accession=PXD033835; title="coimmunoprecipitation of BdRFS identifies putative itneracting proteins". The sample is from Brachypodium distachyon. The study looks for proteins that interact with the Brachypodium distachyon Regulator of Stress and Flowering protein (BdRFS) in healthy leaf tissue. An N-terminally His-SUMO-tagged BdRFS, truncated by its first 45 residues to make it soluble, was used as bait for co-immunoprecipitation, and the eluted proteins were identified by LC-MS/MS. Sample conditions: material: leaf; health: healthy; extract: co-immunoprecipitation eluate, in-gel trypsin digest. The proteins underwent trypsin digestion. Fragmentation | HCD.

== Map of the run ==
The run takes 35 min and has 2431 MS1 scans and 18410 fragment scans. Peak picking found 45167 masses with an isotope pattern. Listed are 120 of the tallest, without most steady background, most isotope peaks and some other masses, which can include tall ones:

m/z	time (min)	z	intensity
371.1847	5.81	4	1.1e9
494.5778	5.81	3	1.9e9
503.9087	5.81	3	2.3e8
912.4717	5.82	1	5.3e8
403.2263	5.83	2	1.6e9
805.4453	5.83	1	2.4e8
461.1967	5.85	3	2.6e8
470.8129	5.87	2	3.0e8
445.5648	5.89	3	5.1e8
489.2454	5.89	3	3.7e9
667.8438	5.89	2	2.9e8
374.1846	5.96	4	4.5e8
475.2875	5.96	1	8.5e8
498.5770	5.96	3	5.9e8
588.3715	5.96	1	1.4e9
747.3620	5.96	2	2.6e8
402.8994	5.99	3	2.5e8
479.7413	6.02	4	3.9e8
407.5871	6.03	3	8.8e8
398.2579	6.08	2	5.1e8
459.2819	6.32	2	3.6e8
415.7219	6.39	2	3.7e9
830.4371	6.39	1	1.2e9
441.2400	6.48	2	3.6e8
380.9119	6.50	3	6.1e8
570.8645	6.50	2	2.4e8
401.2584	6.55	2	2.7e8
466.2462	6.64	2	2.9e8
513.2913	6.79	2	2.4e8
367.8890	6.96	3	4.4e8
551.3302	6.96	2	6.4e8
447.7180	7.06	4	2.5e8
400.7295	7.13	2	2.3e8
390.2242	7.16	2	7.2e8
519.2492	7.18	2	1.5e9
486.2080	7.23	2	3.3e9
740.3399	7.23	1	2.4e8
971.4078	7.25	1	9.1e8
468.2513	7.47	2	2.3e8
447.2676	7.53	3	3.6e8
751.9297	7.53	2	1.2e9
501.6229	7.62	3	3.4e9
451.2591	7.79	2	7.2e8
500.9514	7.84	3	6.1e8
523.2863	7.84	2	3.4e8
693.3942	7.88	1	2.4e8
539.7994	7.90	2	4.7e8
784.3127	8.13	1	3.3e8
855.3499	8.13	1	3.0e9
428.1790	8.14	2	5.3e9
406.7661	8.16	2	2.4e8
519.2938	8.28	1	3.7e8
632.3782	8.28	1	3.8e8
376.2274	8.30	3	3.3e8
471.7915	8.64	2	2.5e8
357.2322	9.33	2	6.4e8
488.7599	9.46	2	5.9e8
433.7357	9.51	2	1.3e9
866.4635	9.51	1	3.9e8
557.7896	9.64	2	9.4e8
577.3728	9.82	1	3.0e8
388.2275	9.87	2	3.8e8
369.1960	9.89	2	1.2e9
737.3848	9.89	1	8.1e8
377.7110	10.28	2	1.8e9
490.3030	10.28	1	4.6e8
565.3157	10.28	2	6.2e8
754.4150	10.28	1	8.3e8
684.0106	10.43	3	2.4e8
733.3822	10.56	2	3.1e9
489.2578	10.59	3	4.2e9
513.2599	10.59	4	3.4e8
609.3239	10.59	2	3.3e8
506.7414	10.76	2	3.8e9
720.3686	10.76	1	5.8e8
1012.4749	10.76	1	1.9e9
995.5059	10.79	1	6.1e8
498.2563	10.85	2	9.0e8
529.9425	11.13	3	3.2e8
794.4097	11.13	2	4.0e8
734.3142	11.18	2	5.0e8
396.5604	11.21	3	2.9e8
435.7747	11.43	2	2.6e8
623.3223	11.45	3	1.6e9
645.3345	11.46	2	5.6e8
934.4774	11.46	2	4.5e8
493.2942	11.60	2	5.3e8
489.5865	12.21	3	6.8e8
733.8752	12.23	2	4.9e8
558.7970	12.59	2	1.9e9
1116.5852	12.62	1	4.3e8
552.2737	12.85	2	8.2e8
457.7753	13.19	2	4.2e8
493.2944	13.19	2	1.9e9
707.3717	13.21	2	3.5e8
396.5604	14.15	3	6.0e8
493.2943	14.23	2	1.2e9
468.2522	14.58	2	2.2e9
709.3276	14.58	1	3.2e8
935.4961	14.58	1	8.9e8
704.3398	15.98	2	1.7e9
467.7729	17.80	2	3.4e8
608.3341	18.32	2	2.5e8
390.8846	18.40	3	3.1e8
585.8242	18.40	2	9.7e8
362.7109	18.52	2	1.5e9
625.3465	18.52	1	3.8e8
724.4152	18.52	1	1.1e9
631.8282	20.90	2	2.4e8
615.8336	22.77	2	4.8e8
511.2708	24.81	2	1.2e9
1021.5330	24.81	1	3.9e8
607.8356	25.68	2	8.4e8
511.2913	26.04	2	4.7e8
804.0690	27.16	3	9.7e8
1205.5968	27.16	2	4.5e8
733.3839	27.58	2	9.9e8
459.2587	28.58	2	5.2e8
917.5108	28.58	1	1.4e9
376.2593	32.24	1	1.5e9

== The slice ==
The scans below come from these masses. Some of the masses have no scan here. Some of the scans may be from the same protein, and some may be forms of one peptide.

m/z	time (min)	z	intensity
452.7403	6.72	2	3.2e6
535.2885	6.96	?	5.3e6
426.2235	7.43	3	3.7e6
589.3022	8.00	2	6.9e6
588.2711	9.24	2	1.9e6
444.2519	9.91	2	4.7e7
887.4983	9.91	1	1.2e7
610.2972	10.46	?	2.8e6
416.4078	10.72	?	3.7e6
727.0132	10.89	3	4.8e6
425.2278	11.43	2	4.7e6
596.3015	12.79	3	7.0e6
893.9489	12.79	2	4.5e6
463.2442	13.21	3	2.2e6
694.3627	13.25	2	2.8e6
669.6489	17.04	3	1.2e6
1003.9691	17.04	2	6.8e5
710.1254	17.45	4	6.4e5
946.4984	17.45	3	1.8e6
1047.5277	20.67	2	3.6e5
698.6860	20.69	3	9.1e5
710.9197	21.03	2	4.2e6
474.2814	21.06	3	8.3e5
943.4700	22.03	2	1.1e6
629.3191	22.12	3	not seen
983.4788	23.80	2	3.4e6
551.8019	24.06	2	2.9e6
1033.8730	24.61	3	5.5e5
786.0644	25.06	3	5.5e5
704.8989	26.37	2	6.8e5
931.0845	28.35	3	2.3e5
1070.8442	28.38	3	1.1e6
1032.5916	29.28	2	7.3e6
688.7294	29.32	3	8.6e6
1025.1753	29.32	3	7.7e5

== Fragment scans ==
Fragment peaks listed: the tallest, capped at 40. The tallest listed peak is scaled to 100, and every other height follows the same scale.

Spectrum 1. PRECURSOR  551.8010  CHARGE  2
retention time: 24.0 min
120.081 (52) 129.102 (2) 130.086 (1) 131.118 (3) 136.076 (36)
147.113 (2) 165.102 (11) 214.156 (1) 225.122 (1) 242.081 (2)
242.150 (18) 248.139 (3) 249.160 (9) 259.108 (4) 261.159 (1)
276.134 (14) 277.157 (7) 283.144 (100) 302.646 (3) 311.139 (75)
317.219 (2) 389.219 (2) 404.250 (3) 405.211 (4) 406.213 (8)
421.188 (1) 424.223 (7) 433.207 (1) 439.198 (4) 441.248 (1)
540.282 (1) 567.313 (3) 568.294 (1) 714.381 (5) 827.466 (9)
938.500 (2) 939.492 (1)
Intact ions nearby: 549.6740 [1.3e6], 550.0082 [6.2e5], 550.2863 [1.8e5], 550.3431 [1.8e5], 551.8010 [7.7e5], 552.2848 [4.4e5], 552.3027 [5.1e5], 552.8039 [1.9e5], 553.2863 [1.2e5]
Potential peptides:
1) FQIFYSGIK: 99%
From: GST N-terminal domain-containing protein (LOC100842990, I1H6R7)
Peak identities: 147.113 -> y1 +K, 317.219 -> y3 +GI, 404.250 -> y4 +S, 567.313 -> y5 +Y, 714.381 -> y6 +F, 827.466 -> y7 +I, 276.134 -> b2 +FQ, 389.219 -> b3 +I, 129.102 -> y1-H2O, 130.086 -> y1-NH3, 938.500 -> y8-NH3, 259.108 -> b2-NH3, 248.139 -> a2, 424.223 -> int IFY, 120.081 -> Imm-F, 136.076 -> Imm-Y

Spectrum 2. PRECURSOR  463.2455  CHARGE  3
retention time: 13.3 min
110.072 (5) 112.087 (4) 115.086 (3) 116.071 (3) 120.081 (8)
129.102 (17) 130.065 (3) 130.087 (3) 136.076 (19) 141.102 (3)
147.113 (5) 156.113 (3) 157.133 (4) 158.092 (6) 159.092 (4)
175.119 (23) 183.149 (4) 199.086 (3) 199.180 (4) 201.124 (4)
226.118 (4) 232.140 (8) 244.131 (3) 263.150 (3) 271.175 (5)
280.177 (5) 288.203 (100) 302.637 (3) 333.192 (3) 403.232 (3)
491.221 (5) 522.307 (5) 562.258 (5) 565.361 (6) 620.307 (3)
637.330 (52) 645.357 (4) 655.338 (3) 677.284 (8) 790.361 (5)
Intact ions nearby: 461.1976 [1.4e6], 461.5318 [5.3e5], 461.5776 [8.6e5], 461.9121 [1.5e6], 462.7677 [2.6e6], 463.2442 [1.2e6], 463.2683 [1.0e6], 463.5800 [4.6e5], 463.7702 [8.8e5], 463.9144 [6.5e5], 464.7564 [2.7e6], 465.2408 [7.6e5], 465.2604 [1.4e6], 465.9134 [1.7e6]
Potential peptides:
1) GALIDKLDAGSDGR: 90%
From: monodehydroascorbate reductase (NADH) (LOC100836159, A0A0Q3F6S4)
Peak identities: 175.119 -> y1 +R, 232.140 -> y2 +G, 491.221 -> y5 +GSD, 562.258 -> y6 +A, 677.284 -> y7 +D, 158.092 -> y1-NH3, 112.087 -> Imm-R-NH3

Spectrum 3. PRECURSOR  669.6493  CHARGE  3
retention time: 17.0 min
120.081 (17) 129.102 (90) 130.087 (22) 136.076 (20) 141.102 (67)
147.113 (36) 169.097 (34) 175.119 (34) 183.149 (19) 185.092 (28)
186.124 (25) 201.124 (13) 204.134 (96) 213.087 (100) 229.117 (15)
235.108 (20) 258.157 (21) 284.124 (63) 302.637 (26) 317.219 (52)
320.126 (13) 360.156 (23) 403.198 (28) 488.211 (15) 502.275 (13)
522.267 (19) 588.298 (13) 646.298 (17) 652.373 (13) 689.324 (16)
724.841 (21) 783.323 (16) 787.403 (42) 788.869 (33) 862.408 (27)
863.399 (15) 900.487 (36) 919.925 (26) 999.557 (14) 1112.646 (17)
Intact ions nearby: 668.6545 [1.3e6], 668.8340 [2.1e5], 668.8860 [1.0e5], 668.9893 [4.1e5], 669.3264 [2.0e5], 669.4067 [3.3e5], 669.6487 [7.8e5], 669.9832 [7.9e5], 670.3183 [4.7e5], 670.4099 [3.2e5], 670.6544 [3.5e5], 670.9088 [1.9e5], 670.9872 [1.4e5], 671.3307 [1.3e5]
Potential peptides:
1) APDFGAASDGDGDRNMIIGK: 99%
From: phosphoglucomutase (alpha-D-glucose-1,6-bisphosphate-dependent) (LOC100838190, A0A0Q3JDL9)
Peak identities: 147.113 -> y1 +K, 204.134 -> y2 +G, 317.219 -> y3 +I, 502.275 -> y9^2+, 588.298 -> y11^2+ +GD, 689.324 -> y13^2+ +SD, 724.841 -> y14^2+ +A, 788.869 -> y16^2+ +GA, 862.408 -> y17^2+ +F, 919.925 -> y18^2+ +D, 169.097 -> b2 +AP, 284.124 -> b3 +D, 488.211 -> b5 +FG, 129.102 -> y1-H2O, 130.087 -> y1-NH3, 186.124 -> y2-H2O, 141.102 -> a2, 185.092 -> int PD-CO, 213.087 -> int PD, 320.126 -> int DFG, 360.156 -> int PDF, 120.081 -> Imm-F

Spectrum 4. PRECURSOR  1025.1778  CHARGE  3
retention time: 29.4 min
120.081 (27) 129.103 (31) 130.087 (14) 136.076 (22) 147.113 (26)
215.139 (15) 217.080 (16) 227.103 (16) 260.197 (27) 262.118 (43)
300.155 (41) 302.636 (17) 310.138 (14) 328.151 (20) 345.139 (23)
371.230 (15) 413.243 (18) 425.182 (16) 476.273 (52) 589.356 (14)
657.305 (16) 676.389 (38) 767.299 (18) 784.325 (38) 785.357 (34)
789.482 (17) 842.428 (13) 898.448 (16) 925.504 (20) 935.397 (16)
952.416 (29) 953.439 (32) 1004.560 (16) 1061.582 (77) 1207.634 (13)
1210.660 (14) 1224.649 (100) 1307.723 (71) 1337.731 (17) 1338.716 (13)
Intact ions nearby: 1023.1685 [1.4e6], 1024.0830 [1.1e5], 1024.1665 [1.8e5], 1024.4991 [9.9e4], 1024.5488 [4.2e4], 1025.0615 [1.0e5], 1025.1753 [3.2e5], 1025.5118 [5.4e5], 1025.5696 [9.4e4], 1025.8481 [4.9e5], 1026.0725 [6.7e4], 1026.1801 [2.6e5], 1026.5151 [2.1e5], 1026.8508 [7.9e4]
Potential peptides:
1) FNYSSGQPAPETITDQIYGNTLSISEIK: 99%
From: phosphoglucomutase (alpha-D-glucose-1,6-bisphosphate-dependent) (LOC100838190, A0A0Q3JDL9)
Peak identities: 147.113 -> y1 +K, 260.197 -> y2 +I, 476.273 -> y4 +SE, 589.356 -> y5 +I, 676.389 -> y6 +S, 1004.560 -> y9 +NTL, 1061.582 -> y10 +G, 1224.649 -> y11 +Y, 1337.731 -> y12 +I, 262.118 -> b2 +FN, 425.182 -> b3 +Y, 784.325 -> b7, 952.416 -> b9 +PA, 129.103 -> y1-H2O, 130.087 -> y1-NH3, 371.230 -> y3-H2O, 767.299 -> b7-NH3, 935.397 -> b9-NH3, 215.139 -> int TI, 217.080 -> int TD, 227.103 -> int PE, 310.138 -> int PET-H2O, 328.151 -> int PET, 345.139 -> int TDQ, 657.305 -> int PETITD, 120.081 -> Imm-F, 136.076 -> Imm-Y

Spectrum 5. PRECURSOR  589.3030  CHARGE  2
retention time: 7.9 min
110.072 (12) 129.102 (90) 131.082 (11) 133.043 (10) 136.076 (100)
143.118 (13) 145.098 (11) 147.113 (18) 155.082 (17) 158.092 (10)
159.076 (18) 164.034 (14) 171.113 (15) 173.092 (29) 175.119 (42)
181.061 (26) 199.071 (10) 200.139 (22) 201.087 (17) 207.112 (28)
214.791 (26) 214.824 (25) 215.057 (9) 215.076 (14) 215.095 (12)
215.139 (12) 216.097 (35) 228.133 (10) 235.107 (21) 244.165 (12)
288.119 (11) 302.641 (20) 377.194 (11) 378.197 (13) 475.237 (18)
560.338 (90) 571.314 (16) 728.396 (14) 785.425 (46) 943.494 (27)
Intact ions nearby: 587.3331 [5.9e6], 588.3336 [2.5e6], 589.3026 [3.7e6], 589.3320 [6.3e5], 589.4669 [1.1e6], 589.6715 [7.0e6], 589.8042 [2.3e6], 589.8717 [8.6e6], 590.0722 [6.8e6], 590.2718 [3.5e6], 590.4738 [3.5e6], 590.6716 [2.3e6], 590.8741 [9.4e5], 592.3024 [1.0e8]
Potential peptides:
1) YASAGGGPLAASR: 90%
From: isoamylase (LOC100831289, A0A0Q3HAX8)
Peak identities: 175.119 -> y1 +R, 728.396 -> y8, 785.425 -> y9 +G, 943.494 -> y11 +SA, 235.107 -> b2 +YA, 158.092 -> y1-NH3, 207.112 -> a2, 216.097 -> int SAG, 136.076 -> Imm-Y

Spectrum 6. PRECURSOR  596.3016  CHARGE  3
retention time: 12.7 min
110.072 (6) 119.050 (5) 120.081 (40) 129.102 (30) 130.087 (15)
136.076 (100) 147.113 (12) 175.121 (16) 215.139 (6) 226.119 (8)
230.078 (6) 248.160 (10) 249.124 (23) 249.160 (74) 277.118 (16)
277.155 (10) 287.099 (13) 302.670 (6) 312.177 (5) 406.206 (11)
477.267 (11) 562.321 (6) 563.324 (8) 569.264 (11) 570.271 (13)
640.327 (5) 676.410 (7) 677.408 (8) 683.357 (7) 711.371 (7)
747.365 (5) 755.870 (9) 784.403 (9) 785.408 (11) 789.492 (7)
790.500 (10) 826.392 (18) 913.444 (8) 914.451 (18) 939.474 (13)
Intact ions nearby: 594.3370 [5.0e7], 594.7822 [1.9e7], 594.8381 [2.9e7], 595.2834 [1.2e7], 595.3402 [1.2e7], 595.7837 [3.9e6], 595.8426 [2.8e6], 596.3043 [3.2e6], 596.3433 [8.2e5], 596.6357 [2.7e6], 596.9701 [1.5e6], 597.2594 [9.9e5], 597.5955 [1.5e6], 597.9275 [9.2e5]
Potential peptides:
1) YIEEANKIDAYTQTK: 99%
From: GST N-terminal domain-containing protein (LOC100842990, I1H6R7)
Peak identities: 147.113 -> y1 +K, 248.160 -> y2 +T, 477.267 -> y4 +TQ, 640.327 -> y5 +Y, 711.371 -> y6 +A, 826.392 -> y7 +D, 939.474 -> y8 +I, 755.870 -> y13^2+, 277.155 -> b2 +YI, 129.102 -> y1-H2O, 130.087 -> y1-NH3, 747.365 -> y13-NH3^2+, 249.160 -> a2, 136.076 -> Imm-Y

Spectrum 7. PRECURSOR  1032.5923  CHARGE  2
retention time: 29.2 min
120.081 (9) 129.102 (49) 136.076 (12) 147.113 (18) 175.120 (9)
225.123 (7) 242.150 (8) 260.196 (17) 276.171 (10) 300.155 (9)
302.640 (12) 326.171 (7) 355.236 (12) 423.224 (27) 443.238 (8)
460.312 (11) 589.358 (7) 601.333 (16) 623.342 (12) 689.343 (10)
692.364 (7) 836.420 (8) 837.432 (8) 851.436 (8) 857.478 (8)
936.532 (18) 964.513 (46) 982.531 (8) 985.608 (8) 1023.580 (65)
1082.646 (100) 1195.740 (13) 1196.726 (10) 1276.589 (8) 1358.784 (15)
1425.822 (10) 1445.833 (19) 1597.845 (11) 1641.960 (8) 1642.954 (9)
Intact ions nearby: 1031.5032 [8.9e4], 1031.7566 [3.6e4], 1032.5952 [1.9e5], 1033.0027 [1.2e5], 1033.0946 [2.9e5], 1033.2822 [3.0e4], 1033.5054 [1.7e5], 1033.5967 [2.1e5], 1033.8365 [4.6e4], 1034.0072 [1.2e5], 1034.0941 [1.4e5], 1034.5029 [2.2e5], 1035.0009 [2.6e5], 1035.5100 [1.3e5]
Potential peptides:
1) KFETLSYLPPLSVESLLK: 90%
From: Ribulose bisphosphate carboxylase small subunit, chloroplastic (LOC100840557, I1IIT7)
Peak identities: 147.113 -> y1 +K, 260.196 -> y2 +L, 460.312 -> y4 +SL, 589.358 -> y5 +E, 985.608 -> y9, 1082.646 -> y10 +P, 1195.740 -> y11 +L, 1358.784 -> y12 +Y, 1445.833 -> y13 +S, 276.171 -> b2 +KF, 982.531 -> b8, 129.102 -> y1-H2O, 1641.960 -> y15-H2O, 1642.954 -> y15-NH3, 601.333 -> b5-H2O, 689.343 -> b6-NH3, 851.436 -> b7-H2O, 964.513 -> b8-H2O, 837.432 -> b15-H2O^2+, 1023.580 -> parent-H2O^2+, 623.342 -> int PPLSVE, 120.081 -> Imm-F, 136.076 -> Imm-Y

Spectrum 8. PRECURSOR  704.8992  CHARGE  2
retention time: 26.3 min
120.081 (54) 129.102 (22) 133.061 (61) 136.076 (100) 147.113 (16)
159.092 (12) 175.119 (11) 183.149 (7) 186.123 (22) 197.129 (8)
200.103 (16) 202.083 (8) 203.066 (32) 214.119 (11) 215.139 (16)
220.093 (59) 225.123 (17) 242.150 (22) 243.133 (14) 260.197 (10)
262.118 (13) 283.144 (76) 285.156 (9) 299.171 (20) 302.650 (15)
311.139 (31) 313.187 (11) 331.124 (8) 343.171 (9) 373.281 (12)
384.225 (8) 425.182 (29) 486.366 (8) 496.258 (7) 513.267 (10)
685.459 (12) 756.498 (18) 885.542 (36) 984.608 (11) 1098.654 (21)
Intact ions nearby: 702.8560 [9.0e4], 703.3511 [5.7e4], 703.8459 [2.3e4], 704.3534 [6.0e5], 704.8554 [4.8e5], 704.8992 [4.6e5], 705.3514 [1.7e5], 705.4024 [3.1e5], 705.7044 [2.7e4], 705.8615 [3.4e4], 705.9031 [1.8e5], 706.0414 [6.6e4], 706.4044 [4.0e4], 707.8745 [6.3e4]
Potential peptides:
1) YFNVEAAQIIIK: 99%
From: phosphoglucomutase (alpha-D-glucose-1,6-bisphosphate-dependent) (LOC100838190, A0A0Q3JDL9)
Peak identities: 147.113 -> y1 +K, 260.197 -> y2 +I, 373.281 -> y3 +I, 486.366 -> y4 +I, 685.459 -> y6 +AQ, 756.498 -> y7 +A, 885.542 -> y8 +E, 984.608 -> y9 +V, 1098.654 -> y10 +N, 311.139 -> b2 +YF, 425.182 -> b3 +N, 129.102 -> y1-H2O, 283.144 -> a2, 186.123 -> int NV-CO, 200.103 -> int AQ, 214.119 -> int NV, 242.150 -> int QI, 262.118 -> int FN, 313.187 -> int AQI, 384.225 -> int AAQI, 120.081 -> Imm-F, 136.076 -> Imm-Y

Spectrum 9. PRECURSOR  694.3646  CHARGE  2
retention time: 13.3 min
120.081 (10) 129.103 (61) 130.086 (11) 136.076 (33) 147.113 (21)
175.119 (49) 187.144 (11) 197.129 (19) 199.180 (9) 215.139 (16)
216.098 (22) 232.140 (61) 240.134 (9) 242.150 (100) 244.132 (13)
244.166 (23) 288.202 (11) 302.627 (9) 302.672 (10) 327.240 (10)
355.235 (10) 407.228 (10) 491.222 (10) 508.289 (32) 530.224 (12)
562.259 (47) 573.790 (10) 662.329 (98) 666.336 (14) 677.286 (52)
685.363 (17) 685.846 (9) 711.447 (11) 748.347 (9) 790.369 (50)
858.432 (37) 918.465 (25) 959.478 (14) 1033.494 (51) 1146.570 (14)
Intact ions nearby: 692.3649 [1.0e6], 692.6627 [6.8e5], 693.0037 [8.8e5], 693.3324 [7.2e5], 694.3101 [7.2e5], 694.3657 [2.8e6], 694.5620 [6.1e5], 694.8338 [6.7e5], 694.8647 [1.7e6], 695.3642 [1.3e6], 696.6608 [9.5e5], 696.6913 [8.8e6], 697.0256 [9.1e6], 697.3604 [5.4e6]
Same neutral mass as scan 2, in a different charge state and at about the same time. The peaks in common include that scan's y1, y2, y5, y6 and y7.
Potential peptides:
1) GALIDKLDAGSDGR: 99%
From: monodehydroascorbate reductase (NADH) (LOC100836159, A0A0Q3F6S4)
Peak identities: 175.119 -> y1 +R, 232.140 -> y2 +G, 491.222 -> y5 +GSD, 562.259 -> y6 +A, 677.286 -> y7 +D, 790.369 -> y8 +L, 918.465 -> y9 +K, 1033.494 -> y10 +D, 1146.570 -> y11 +I, 573.790 -> y11^2+, 242.150 -> b3 +GAL, 355.235 -> b4 +I, 711.447 -> b7 +DKL, 327.240 -> a4, 685.363 -> parent-H2O^2+, 685.846 -> parent-NH3^2+, 216.098 -> int AGS

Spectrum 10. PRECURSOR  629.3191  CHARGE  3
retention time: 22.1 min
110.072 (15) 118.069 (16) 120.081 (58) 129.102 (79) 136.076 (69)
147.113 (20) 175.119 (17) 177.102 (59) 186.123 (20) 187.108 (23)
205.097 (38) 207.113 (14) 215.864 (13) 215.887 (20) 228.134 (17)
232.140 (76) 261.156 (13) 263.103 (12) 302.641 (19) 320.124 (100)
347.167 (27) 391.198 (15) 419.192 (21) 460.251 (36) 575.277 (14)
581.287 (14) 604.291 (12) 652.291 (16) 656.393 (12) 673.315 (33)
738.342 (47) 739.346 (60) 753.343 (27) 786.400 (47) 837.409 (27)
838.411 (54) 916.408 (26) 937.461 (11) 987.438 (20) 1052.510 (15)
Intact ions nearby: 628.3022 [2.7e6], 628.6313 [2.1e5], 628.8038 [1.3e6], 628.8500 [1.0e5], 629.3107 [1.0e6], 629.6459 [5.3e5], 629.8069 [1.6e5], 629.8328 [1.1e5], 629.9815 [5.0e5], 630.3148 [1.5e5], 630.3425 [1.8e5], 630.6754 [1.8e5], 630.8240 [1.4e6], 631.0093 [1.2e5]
Potential peptides:
1) KQSAEELLAYTDEFNK: 90%
From: GST N-terminal domain-containing protein (LOC100842990, I1H6R7)
Peak identities: 147.113 -> y1 +K, 261.156 -> y2 +N, 652.291 -> y5 +DEF, 753.343 -> y6 +T, 916.408 -> y7 +Y, 987.438 -> y8 +A, 673.315 -> b6, 786.400 -> b7 +L, 129.102 -> y1-H2O, 391.198 -> y3-NH3, 120.081 -> b2-H2O^2+, 136.076 -> Imm-Y

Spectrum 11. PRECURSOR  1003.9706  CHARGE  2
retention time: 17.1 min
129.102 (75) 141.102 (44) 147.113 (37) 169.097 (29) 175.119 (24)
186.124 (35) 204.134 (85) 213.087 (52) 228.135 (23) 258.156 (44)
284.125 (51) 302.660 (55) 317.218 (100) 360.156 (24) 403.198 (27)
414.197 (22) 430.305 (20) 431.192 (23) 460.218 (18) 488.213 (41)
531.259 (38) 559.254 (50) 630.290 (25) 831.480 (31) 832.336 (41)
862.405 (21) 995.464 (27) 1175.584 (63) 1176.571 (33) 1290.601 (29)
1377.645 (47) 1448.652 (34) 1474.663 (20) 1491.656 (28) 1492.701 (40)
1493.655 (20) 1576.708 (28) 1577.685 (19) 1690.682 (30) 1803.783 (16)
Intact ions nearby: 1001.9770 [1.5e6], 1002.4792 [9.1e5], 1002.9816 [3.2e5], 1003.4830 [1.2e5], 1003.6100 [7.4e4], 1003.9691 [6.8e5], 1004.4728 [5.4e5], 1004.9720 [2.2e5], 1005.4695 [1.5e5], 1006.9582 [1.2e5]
Same neutral mass as scan 3, at another charge and at about the same time. The peaks in common include that scan's b2, b3, b5, y1, y2, y3 and y17^2+.
Potential peptides:
1) APDFGAASDGDGDRNMIIGK: 99%
From: phosphoglucomutase (alpha-D-glucose-1,6-bisphosphate-dependent) (LOC100838190, A0A0Q3JDL9)
Peak identities: 147.113 -> y1 +K, 204.134 -> y2 +G, 317.218 -> y3 +I, 430.305 -> y4 +I, 831.480 -> y7 +RNM, 1175.584 -> y11, 1290.601 -> y12 +D, 1377.645 -> y13 +S, 1448.652 -> y14 +A, 1576.708 -> y16 +GA, 862.405 -> y17^2+ +F, 169.097 -> b2 +AP, 284.125 -> b3 +D, 431.192 -> b4 +F, 488.213 -> b5 +G, 559.254 -> b6 +A, 630.290 -> b7 +A, 832.336 -> b9 +SD, 1690.682 -> b17, 1803.783 -> b18 +I, 129.102 -> y1-H2O, 186.124 -> y2-H2O, 141.102 -> a2, 403.198 -> a4, 460.218 -> a5, 531.259 -> a6, 995.464 -> parent-NH3^2+, 213.087 -> int PD, 360.156 -> int PDF

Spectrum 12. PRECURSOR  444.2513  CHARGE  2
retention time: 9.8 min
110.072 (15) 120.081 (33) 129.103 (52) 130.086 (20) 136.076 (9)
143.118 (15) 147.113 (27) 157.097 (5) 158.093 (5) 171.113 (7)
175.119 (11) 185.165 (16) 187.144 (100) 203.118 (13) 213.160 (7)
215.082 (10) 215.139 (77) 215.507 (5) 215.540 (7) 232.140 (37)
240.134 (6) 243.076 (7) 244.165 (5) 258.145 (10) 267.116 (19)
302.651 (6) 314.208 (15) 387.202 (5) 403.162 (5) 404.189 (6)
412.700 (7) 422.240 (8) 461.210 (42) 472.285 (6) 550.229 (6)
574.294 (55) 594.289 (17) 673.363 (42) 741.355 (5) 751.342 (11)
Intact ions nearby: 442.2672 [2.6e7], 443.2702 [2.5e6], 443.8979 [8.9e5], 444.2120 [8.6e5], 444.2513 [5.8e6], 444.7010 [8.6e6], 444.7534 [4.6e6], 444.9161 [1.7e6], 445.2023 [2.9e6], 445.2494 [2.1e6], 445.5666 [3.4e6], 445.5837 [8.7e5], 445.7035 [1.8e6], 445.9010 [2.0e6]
Potential peptides:
1) TLVLGGDGR: 99%
From: phosphoglucomutase (alpha-D-glucose-1,6-bisphosphate-dependent) (LOC100838190, A0A0Q3JDL9)
Peak identities: 175.119 -> y1 +R, 232.140 -> y2 +G, 404.189 -> y4 +GD, 461.210 -> y5 +G, 574.294 -> y6 +L, 673.363 -> y7 +V, 215.139 -> b2 +TL, 314.208 -> b3 +V, 158.093 -> y1-NH3, 187.144 -> a2, 143.118 -> int LG-CO, 171.113 -> int LG, 185.165 -> int LV-CO, 213.160 -> int LV

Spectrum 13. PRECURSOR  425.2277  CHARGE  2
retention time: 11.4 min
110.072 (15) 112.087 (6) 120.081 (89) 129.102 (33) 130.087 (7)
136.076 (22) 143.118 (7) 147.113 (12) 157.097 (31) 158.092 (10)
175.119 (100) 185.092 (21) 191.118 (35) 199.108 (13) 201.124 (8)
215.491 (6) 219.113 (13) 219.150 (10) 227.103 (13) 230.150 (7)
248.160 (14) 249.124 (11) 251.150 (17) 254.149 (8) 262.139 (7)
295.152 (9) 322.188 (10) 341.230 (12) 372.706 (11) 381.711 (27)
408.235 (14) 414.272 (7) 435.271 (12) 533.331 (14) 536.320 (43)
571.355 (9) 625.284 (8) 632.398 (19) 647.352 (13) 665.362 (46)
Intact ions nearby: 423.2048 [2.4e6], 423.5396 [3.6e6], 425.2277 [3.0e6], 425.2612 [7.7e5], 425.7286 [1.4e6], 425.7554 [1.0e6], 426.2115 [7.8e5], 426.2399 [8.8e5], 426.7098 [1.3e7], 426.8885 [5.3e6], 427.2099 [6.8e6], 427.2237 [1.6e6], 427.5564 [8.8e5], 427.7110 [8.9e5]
Potential peptides:
1) SPETLFR: 99%
From: CRAL-TRIO domain-containing protein (LOC100838457, I1HTV9)
Peak identities: 175.119 -> y1 +R, 322.188 -> y2 +F, 435.271 -> y3 +L, 536.320 -> y4 +T, 665.362 -> y5 +E, 381.711 -> y6^2+ +P, 185.092 -> b2 +SP, 158.092 -> y1-NH3, 647.352 -> y5-H2O, 372.706 -> y6-H2O^2+, 157.097 -> a2, 199.108 -> int PE-CO, 227.103 -> int PE, 112.087 -> Imm-R-NH3, 120.081 -> Imm-F

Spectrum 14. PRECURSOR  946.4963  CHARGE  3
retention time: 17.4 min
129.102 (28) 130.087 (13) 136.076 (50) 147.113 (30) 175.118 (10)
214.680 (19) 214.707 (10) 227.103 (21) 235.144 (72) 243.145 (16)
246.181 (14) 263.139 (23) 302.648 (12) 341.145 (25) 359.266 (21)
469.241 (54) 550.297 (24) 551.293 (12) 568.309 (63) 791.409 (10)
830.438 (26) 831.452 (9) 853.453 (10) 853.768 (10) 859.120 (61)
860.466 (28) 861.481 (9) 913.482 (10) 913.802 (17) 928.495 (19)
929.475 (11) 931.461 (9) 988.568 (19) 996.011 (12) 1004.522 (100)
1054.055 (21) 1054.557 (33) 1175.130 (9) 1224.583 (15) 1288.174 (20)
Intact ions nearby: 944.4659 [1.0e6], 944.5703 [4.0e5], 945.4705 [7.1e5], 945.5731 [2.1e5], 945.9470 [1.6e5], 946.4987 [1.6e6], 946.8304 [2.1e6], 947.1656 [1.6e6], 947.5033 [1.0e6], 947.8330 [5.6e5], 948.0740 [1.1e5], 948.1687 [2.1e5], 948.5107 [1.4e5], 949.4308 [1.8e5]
Potential peptides:
1) VYPENKVPSLEHDNQVKGESLDLVK: 90%
From: GST N-terminal domain-containing protein (LOC100842990, I1H6R7)
Peak identities: 147.113 -> y1 +K, 246.181 -> y2 +V, 359.266 -> y3 +L, 860.466 -> y8, 988.568 -> y9 +K, 791.409 -> y14^2+, 1004.522 -> y18^2+, 1054.055 -> y19^2+ +V, 1175.130 -> y21^2+ +NK, 1288.174 -> y23^2+ +PE, 859.120 -> y23^3+, 263.139 -> b2 +VY, 830.438 -> b7, 129.102 -> y1-H2O, 130.087 -> y1-NH3, 996.011 -> y18-NH3^2+, 235.144 -> a2, 227.103 -> int PE, 243.145 -> int NK, 341.145 -> int PEN, 469.241 -> int PENK, 568.309 -> int PENKV, 136.076 -> Imm-Y, 1054.557 -> y19^2+ isotope

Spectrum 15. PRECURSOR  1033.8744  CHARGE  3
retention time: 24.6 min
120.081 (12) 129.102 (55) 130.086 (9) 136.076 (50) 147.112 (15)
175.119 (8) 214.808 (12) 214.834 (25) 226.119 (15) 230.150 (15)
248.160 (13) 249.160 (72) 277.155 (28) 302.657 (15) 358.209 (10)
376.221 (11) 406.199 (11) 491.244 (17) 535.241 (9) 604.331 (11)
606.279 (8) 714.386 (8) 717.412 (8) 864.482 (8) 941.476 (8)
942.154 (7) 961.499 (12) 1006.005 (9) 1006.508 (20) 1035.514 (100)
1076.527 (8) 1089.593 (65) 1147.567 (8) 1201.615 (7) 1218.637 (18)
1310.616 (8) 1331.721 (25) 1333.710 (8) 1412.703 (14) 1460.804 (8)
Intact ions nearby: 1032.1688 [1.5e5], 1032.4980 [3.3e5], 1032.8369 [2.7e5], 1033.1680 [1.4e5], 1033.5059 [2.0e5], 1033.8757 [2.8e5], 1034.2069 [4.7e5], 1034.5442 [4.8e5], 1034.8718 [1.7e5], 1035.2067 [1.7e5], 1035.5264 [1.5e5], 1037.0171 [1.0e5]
Compared with scan 6, the neutral mass is about 1312.72 Da heavier. Recurring here: that scan's b2, y1 and y2.
Potential peptides:
1) YIEEANKIDAYTQTKLEPQFLLDQTK: 99%
From: GST N-terminal domain-containing protein (LOC100842990, I1H6R7)
Peak identities: 147.112 -> y1 +K, 248.160 -> y2 +T, 376.221 -> y3 +Q, 491.244 -> y4 +D, 604.331 -> y5 +L, 717.412 -> y6 +L, 864.482 -> y7 +F, 1089.593 -> y9 +PQ, 1218.637 -> y10 +E, 1331.721 -> y11 +L, 277.155 -> b2 +YI, 406.199 -> b3 +E, 535.241 -> b4 +E, 606.279 -> b5 +A, 961.499 -> b8 +NKI, 1076.527 -> b9 +D, 1147.567 -> b10 +A, 1310.616 -> b11 +Y, 941.476 -> b16^2+, 1006.005 -> b17^2+ +E, 129.102 -> y1-H2O, 130.086 -> y1-NH3, 230.150 -> y2-H2O, 358.209 -> y3-H2O, 1201.615 -> y10-NH3, 249.160 -> a2, 226.119 -> int PQ, 714.386 -> int PQFLLD, 120.081 -> Imm-F, 136.076 -> Imm-Y, 1006.508 -> b17^2+ isotope

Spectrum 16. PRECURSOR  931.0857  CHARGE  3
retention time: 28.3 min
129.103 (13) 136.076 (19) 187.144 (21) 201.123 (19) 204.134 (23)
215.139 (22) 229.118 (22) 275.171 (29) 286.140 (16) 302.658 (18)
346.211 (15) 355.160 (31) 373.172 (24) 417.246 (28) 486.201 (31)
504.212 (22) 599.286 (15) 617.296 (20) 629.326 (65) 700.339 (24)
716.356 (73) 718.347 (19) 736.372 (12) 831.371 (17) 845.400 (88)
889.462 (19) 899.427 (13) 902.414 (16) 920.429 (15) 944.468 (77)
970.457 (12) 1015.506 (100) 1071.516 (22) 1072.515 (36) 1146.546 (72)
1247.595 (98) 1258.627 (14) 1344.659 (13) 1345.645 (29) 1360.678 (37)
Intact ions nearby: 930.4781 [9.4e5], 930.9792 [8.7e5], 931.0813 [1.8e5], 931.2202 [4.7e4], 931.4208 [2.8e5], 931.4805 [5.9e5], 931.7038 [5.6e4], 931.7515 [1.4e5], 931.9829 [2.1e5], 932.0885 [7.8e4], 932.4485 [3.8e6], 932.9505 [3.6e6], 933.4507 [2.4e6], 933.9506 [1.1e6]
Potential peptides:
1) YGDYTLQFADDFSYTDPVDGSTVSK: 60%
2) anything else: 40%
From: phosphoglucomutase (alpha-D-glucose-1,6-bisphosphate-dependent) (LOC100838190, A0A0Q3JDL9), if the peptide is right
Peak identities: 889.462 -> y9, 902.414 -> y17^2+, 129.103 -> y1-H2O, 136.076 -> Imm-Y
Probable co-eluting peptide: TLTSLSSVTAYGFDLER (2+), giving 215.139 -> b2, 417.246 -> y3, 899.427 -> y7, 970.457 -> y8, 1071.516 -> y9

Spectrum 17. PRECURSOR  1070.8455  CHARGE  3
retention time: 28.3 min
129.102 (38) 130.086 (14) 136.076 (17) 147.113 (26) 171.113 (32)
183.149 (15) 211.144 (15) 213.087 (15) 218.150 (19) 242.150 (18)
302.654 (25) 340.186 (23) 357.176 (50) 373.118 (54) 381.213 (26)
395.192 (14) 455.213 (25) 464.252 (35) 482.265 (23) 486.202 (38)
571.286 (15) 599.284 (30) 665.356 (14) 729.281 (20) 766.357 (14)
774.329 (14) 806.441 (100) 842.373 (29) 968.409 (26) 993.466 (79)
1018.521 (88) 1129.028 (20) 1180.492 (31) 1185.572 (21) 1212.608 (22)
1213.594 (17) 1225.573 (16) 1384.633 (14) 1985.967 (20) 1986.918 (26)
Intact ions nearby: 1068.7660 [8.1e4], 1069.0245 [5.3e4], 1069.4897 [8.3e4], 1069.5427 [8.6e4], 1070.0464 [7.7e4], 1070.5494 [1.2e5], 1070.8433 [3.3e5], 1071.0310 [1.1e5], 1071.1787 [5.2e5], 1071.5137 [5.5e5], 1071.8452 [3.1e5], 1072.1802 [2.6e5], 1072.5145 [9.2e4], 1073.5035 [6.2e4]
Potential peptides:
1) LGADPDC(+57.02)ILNGVPLEDFGDGHPDPNLTYAK: 99%
From: phosphoglucomutase (alpha-D-glucose-1,6-bisphosphate-dependent) (LOC100838190, A0A0Q3JDL9)
Peak identities: 147.113 -> y1 +K, 218.150 -> y2 +A, 381.213 -> y3 +Y, 482.265 -> y4 +T, 806.441 -> y7 +PNL, 1018.521 -> y9 +PD, 1212.608 -> y11 +GH, 1384.633 -> y13 +GD, 766.357 -> y14^2+ +F, 993.466 -> y18^2+, 171.113 -> b2 +LG, 242.150 -> b3 +A, 357.176 -> b4 +D, 729.281 -> b7 +PDC(+57.02), 842.373 -> b8 +I, 129.102 -> y1-H2O, 130.086 -> y1-NH3, 464.252 -> y4-H2O, 183.149 -> int PL-CO, 211.144 -> int PL, 213.087 -> int DP, 340.186 -> int PLE, 373.118 -> int PDC(+57.02), 455.213 -> int PLED, 486.202 -> int PDC(+57.02)I, 599.284 -> int PDC(+57.02)IL, 136.076 -> Imm-Y

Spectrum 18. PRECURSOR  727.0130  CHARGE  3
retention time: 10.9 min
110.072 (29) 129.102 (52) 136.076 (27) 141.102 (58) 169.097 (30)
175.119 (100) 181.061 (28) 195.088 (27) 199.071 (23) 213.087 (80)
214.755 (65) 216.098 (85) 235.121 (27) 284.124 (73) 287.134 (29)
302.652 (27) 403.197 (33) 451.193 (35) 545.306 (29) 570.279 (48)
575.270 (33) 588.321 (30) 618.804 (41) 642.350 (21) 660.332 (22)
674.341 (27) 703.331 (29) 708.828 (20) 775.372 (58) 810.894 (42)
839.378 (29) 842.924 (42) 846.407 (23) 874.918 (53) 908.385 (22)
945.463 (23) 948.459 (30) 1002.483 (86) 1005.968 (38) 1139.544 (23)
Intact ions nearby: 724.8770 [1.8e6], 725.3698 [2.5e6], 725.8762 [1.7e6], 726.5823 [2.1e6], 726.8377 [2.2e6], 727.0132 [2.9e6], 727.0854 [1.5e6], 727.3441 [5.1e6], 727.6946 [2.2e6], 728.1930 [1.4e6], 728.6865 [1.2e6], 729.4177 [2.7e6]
Relative to scan 11, the neutral mass is about 172.09 Da heavier. The peaks in common include scan 11's b2 and b3. Moved by the same mass, divided by the ion's charge: scan 11's y17^2+ to 948.459 (y18^2+ here).
Potential peptides:
1) APDFGAASDGDGDRNM(+15.99)IIGKR: 90%
From: phosphoglucomutase (alpha-D-glucose-1,6-bisphosphate-dependent) (LOC100838190, A0A0Q3JDL9)
Peak identities: 175.119 -> y1 +R, 588.321 -> y10^2+, 674.341 -> y12^2+ +GD, 775.372 -> y14^2+ +SD, 810.894 -> y15^2+ +A, 846.407 -> y16^2+ +A, 874.918 -> y17^2+ +G, 948.459 -> y18^2+ +F, 1005.968 -> y19^2+ +D, 703.331 -> y20^3+ +P, 169.097 -> b2 +AP, 284.124 -> b3 +D, 842.924 -> y17-CH4SO^2+, 141.102 -> a2, 287.134 -> int GAAS

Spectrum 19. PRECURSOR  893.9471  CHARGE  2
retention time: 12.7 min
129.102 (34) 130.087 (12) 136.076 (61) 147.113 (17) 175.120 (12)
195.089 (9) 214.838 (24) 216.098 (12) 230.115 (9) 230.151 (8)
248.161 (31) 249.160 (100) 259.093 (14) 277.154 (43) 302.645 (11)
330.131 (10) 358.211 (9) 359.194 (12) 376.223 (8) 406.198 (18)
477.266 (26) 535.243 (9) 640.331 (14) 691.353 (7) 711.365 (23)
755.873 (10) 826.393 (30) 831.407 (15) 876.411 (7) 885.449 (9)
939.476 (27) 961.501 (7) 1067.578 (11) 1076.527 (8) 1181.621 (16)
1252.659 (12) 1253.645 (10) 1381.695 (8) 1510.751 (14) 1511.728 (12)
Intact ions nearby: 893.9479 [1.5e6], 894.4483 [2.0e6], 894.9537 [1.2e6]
Same neutral mass as scan 6, at another charge and at about the same time. Shared peaks include scan 6's y1, y2, y4, y5, y6, y7, y8 and y13^2+.
Potential peptides:
1) YIEEANKIDAYTQTK: 99%
From: GST N-terminal domain-containing protein (LOC100842990, I1H6R7)
Peak identities: 147.113 -> y1 +K, 248.161 -> y2 +T, 376.223 -> y3 +Q, 477.266 -> y4 +T, 640.331 -> y5 +Y, 711.365 -> y6 +A, 826.393 -> y7 +D, 939.476 -> y8 +I, 1067.578 -> y9 +K, 1181.621 -> y10 +N, 1252.659 -> y11 +A, 1381.695 -> y12 +E, 691.353 -> y12^2+, 1510.751 -> y13 +E, 755.873 -> y13^2+, 277.154 -> b2 +YI, 406.198 -> b3 +E, 535.243 -> b4 +E, 961.501 -> b8, 1076.527 -> b9 +D, 129.102 -> y1-H2O, 130.087 -> y1-NH3, 230.151 -> y2-H2O, 358.211 -> y3-H2O, 359.194 -> y3-NH3, 249.160 -> a2, 230.115 -> int TQ, 259.093 -> int EE, 330.131 -> int EEA, 136.076 -> Imm-Y

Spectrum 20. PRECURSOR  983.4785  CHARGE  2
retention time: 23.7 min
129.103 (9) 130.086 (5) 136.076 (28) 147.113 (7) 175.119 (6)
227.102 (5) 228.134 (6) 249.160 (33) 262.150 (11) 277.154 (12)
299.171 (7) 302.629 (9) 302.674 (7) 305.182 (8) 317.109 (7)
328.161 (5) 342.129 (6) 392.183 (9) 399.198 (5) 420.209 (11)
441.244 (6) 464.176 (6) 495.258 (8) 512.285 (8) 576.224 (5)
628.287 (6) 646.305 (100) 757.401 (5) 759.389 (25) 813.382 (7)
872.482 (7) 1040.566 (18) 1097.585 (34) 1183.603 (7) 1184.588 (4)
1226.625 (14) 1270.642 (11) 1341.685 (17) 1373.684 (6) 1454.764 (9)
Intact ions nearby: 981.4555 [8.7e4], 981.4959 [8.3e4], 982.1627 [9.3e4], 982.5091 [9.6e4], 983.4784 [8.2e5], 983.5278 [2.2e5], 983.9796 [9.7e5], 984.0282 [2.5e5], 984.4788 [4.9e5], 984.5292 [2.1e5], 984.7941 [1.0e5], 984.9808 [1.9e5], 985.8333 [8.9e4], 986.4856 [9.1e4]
Potential peptides:
1) YIDSNFEGPALLPEDSAK: 99%
From: GST N-terminal domain-containing protein (LOC100842990, I1H6R7)
Peak identities: 147.113 -> y1 +K, 305.182 -> y3 +SA, 420.209 -> y4 +D, 646.305 -> y6 +PE, 759.389 -> y7 +L, 1040.566 -> y10 +PAL, 1097.585 -> y11 +G, 1226.625 -> y12 +E, 1373.684 -> y13 +F, 277.154 -> b2 +YI, 392.183 -> b3 +D, 129.103 -> y1-H2O, 130.086 -> y1-NH3, 576.224 -> b5-NH3, 249.160 -> a2, 227.102 -> int PE, 317.109 -> int DSN, 342.129 -> int PED, 464.176 -> int DSNF, 136.076 -> Imm-Y

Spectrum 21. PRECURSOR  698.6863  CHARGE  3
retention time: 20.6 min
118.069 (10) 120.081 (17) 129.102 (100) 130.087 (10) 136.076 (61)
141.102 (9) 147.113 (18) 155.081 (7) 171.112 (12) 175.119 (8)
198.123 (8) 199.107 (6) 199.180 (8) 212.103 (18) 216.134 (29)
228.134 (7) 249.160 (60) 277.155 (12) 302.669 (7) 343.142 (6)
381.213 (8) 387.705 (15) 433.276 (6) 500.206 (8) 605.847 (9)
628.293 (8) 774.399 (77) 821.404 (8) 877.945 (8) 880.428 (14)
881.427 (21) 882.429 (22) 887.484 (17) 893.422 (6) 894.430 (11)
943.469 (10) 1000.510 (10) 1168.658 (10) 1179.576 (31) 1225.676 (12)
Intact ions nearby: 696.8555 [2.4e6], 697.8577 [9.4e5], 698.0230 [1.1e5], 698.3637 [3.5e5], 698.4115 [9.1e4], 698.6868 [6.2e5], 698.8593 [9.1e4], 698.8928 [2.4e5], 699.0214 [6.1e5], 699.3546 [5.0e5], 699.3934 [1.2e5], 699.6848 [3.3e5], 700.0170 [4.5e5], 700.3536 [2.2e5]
Compared with scan 20, the neutral mass is about 128.09 Da heavier. Shared peaks include that scan's b2 and y1. Moved by the same mass: scan 20's y3 to 433.276 (y4 here), y6 to 774.399 (y7 here), y7 to 887.484 (y8 here), y10 to 1168.658 (y11 here), y11 to 1225.676 (y12 here).
Potential peptides:
1) YIDSNFEGPALLPEDSAKK: 90%
From: GST N-terminal domain-containing protein (LOC100842990, I1H6R7)
Peak identities: 147.113 -> y1 +K, 433.276 -> y4 +SAK, 774.399 -> y7 +PED, 387.705 -> y7^2+, 887.484 -> y8 +L, 1168.658 -> y11 +PAL, 1225.676 -> y12 +G, 277.155 -> b2 +YI, 129.102 -> y1-H2O, 130.087 -> y1-NH3, 249.160 -> a2, 155.081 -> int GP, 628.293 -> int PEDSAK, 120.081 -> Imm-F, 136.076 -> Imm-Y

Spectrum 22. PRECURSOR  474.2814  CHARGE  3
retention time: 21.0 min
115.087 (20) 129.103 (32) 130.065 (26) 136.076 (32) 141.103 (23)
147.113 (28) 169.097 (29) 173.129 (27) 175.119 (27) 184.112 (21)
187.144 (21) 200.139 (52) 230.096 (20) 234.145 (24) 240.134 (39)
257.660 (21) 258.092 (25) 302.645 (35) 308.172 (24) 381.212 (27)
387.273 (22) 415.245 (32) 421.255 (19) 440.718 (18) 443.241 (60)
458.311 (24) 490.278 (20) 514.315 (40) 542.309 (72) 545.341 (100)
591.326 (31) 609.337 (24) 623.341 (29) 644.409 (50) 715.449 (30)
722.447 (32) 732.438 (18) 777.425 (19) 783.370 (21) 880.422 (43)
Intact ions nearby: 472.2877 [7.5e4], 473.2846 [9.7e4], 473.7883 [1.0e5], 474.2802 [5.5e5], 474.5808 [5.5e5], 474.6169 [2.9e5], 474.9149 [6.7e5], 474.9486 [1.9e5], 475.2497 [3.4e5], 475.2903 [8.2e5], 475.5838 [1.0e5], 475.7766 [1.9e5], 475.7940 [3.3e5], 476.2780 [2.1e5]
Potential peptides:
1) HGLLSTPAVSAVIR: 99%
From: phosphoglucomutase (alpha-D-glucose-1,6-bisphosphate-dependent) (LOC100838190, A0A0Q3JDL9)
Peak identities: 175.119 -> y1 +R, 387.273 -> y3 +VI, 458.311 -> y4 +A, 545.341 -> y5 +S, 644.409 -> y6 +V, 715.449 -> y7 +A, 308.172 -> b3 +HGL, 421.255 -> b4 +L, 609.337 -> b6 +ST, 777.425 -> b8 +PA, 490.278 -> b5-H2O, 591.326 -> b6-H2O

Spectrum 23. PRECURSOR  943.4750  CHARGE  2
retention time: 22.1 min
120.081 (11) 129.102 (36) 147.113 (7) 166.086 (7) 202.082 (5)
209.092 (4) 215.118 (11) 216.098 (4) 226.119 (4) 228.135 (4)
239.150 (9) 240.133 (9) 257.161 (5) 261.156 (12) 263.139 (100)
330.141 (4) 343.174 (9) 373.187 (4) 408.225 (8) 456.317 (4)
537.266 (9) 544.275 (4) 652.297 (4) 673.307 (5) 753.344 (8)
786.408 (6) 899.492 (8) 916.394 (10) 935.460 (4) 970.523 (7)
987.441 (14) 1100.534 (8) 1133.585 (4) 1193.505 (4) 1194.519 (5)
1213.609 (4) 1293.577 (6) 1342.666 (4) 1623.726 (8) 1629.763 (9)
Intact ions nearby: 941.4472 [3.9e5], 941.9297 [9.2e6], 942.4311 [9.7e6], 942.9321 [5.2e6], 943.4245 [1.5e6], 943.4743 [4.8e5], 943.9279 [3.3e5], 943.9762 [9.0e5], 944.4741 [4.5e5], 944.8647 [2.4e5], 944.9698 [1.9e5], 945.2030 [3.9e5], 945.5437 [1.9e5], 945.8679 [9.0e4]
The same neutral mass as scan 10, at another charge and at about the same time. The peaks in common include scan 10's b6, b7, y1, y2, y5, y6, y7 and y8.
Potential peptides:
1) KQSAEELLAYTDEFNK: 90%
From: GST N-terminal domain-containing protein (LOC100842990, I1H6R7)
Peak identities: 147.113 -> y1 +K, 261.156 -> y2 +N, 408.225 -> y3 +F, 537.266 -> y4 +E, 652.297 -> y5 +D, 753.344 -> y6 +T, 916.394 -> y7 +Y, 987.441 -> y8 +A, 1100.534 -> y9 +L, 1213.609 -> y10 +L, 1342.666 -> y11 +E, 1629.763 -> y14 +SAE, 257.161 -> b2 +KQ, 544.275 -> b5 +SAE, 673.307 -> b6 +E, 786.408 -> b7 +L, 899.492 -> b8 +L, 970.523 -> b9 +A, 1133.585 -> b10 +Y, 129.102 -> y1-H2O, 239.150 -> b2-H2O, 240.133 -> b2-NH3, 216.098 -> int QS, 120.081 -> Imm-F

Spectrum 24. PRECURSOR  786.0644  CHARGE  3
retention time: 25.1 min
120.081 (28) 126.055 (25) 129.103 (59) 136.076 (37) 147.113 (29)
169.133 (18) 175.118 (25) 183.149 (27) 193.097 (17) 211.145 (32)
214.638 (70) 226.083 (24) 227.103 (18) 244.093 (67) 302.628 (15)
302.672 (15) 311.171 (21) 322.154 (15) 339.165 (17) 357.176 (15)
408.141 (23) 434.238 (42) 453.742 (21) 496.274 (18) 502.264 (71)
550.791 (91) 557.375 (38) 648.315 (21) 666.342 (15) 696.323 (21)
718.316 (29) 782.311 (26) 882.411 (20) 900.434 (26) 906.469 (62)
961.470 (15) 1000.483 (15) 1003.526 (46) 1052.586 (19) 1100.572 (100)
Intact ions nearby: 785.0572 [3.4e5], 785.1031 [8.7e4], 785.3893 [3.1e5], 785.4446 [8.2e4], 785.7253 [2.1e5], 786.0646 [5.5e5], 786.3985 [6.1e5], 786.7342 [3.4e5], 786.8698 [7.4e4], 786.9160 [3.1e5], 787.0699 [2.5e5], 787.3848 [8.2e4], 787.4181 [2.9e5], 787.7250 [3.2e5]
Potential peptides:
1) ENLPPSLTSTSEPPPLFDGTTR: 90%
From: GST N-terminal domain-containing protein (LOC100842990, I1H6R7)
Peak identities: 175.118 -> y1 +R, 434.238 -> y4 +GTT, 696.323 -> y6 +FD, 906.469 -> y8 +PL, 453.742 -> y8^2+, 1003.526 -> y9 +P, 502.264 -> y9^2+, 1100.572 -> y10 +P, 550.791 -> y10^2+, 244.093 -> b2 +EN, 357.176 -> b3 +L, 226.083 -> b2-H2O, 339.165 -> b3-H2O, 183.149 -> int LP-CO, 211.145 -> int LP, 227.103 -> int EP, 496.274 -> int PPSLT, 120.081 -> Imm-F

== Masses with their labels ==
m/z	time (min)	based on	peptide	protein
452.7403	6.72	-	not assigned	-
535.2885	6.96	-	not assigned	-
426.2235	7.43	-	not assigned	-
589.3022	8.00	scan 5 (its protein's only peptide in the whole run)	YASAGGGPLAASR	isoamylase (A0A0Q3HAX8) (rests on one peptide)
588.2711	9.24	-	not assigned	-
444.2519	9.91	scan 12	TLVLGGDGR	phosphoglucomutase (alpha-D-glucose-1,6-bisphosphate-dependent) (A0A0Q3JDL9)
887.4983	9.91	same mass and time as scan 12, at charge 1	TLVLGGDGR	phosphoglucomutase (alpha-D-glucose-1,6-bisphosphate-dependent) (A0A0Q3JDL9)
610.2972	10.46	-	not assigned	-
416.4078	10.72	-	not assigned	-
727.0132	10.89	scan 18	APDFGAASDGDGDRNM(+15.99)IIGKR	phosphoglucomutase (alpha-D-glucose-1,6-bisphosphate-dependent) (A0A0Q3JDL9)
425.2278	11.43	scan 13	SPETLFR	CRAL-TRIO domain-containing protein (I1HTV9)
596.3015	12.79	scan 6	YIEEANKIDAYTQTK	GST N-terminal domain-containing protein (I1H6R7)
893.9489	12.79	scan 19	YIEEANKIDAYTQTK	GST N-terminal domain-containing protein (I1H6R7)
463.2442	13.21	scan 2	GALIDKLDAGSDGR	monodehydroascorbate reductase (NADH) (A0A0Q3F6S4)
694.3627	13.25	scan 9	GALIDKLDAGSDGR	monodehydroascorbate reductase (NADH) (A0A0Q3F6S4)
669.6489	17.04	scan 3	APDFGAASDGDGDRNMIIGK	phosphoglucomutase (alpha-D-glucose-1,6-bisphosphate-dependent) (A0A0Q3JDL9)
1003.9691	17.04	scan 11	APDFGAASDGDGDRNMIIGK	phosphoglucomutase (alpha-D-glucose-1,6-bisphosphate-dependent) (A0A0Q3JDL9)
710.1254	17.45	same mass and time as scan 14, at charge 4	VYPENKVPSLEHDNQVKGESLDLVK	GST N-terminal domain-containing protein (I1H6R7)
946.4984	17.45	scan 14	VYPENKVPSLEHDNQVKGESLDLVK	GST N-terminal domain-containing protein (I1H6R7)
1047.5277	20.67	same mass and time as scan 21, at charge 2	YIDSNFEGPALLPEDSAKK	GST N-terminal domain-containing protein (I1H6R7)
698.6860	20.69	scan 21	YIDSNFEGPALLPEDSAKK	GST N-terminal domain-containing protein (I1H6R7)
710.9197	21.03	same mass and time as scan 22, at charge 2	HGLLSTPAVSAVIR	phosphoglucomutase (alpha-D-glucose-1,6-bisphosphate-dependent) (A0A0Q3JDL9)
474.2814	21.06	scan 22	HGLLSTPAVSAVIR	phosphoglucomutase (alpha-D-glucose-1,6-bisphosphate-dependent) (A0A0Q3JDL9)
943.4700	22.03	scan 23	KQSAEELLAYTDEFNK	GST N-terminal domain-containing protein (I1H6R7)
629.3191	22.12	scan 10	KQSAEELLAYTDEFNK	GST N-terminal domain-containing protein (I1H6R7)
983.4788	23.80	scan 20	YIDSNFEGPALLPEDSAK	GST N-terminal domain-containing protein (I1H6R7)
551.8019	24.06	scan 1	FQIFYSGIK	GST N-terminal domain-containing protein (I1H6R7)
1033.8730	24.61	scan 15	YIEEANKIDAYTQTKLEPQFLLDQTK	GST N-terminal domain-containing protein (I1H6R7)
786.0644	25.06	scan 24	ENLPPSLTSTSEPPPLFDGTTR	GST N-terminal domain-containing protein (I1H6R7)
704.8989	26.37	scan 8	YFNVEAAQIIIK	phosphoglucomutase (alpha-D-glucose-1,6-bisphosphate-dependent) (A0A0Q3JDL9)
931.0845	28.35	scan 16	YGDYTLQFADDFSYTDPVDGSTVSK (uncertain)	phosphoglucomutase (alpha-D-glucose-1,6-bisphosphate-dependent) (A0A0Q3JDL9), if the peptide is right
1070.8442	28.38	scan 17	LGADPDC(+57.02)ILNGVPLEDFGDGHPDPNLTYAK	phosphoglucomutase (alpha-D-glucose-1,6-bisphosphate-dependent) (A0A0Q3JDL9)
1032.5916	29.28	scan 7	KFETLSYLPPLSVESLLK	Ribulose bisphosphate carboxylase small subunit, chloroplastic (I1IIT7)
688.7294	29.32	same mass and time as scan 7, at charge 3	KFETLSYLPPLSVESLLK	Ribulose bisphosphate carboxylase small subunit, chloroplastic (I1IIT7)
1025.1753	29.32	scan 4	FNYSSGQPAPETITDQIYGNTLSISEIK	phosphoglucomutase (alpha-D-glucose-1,6-bisphosphate-dependent) (A0A0Q3JDL9)

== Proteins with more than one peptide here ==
- Scans 1, 6, 10, 14, 15, 19, 20, 21, 23 and 24: 8 peptides of GST N-terminal domain-containing protein (LOC100842990, I1H6R7). These scans cover residues 71-92, 136-194, 248-256 and 270-295 of its 301 residues.
- Scans 3, 4, 8, 11, 12, 17, 18 and 22: 7 peptides of phosphoglucomutase (alpha-D-glucose-1,6-bisphosphate-dependent) (LOC100838190, A0A0Q3JDL9). These scans cover residues 95-115, 130-143, 170-197, 273-302 and 313-333 of its 598 residues. Scan 16 may belong here too.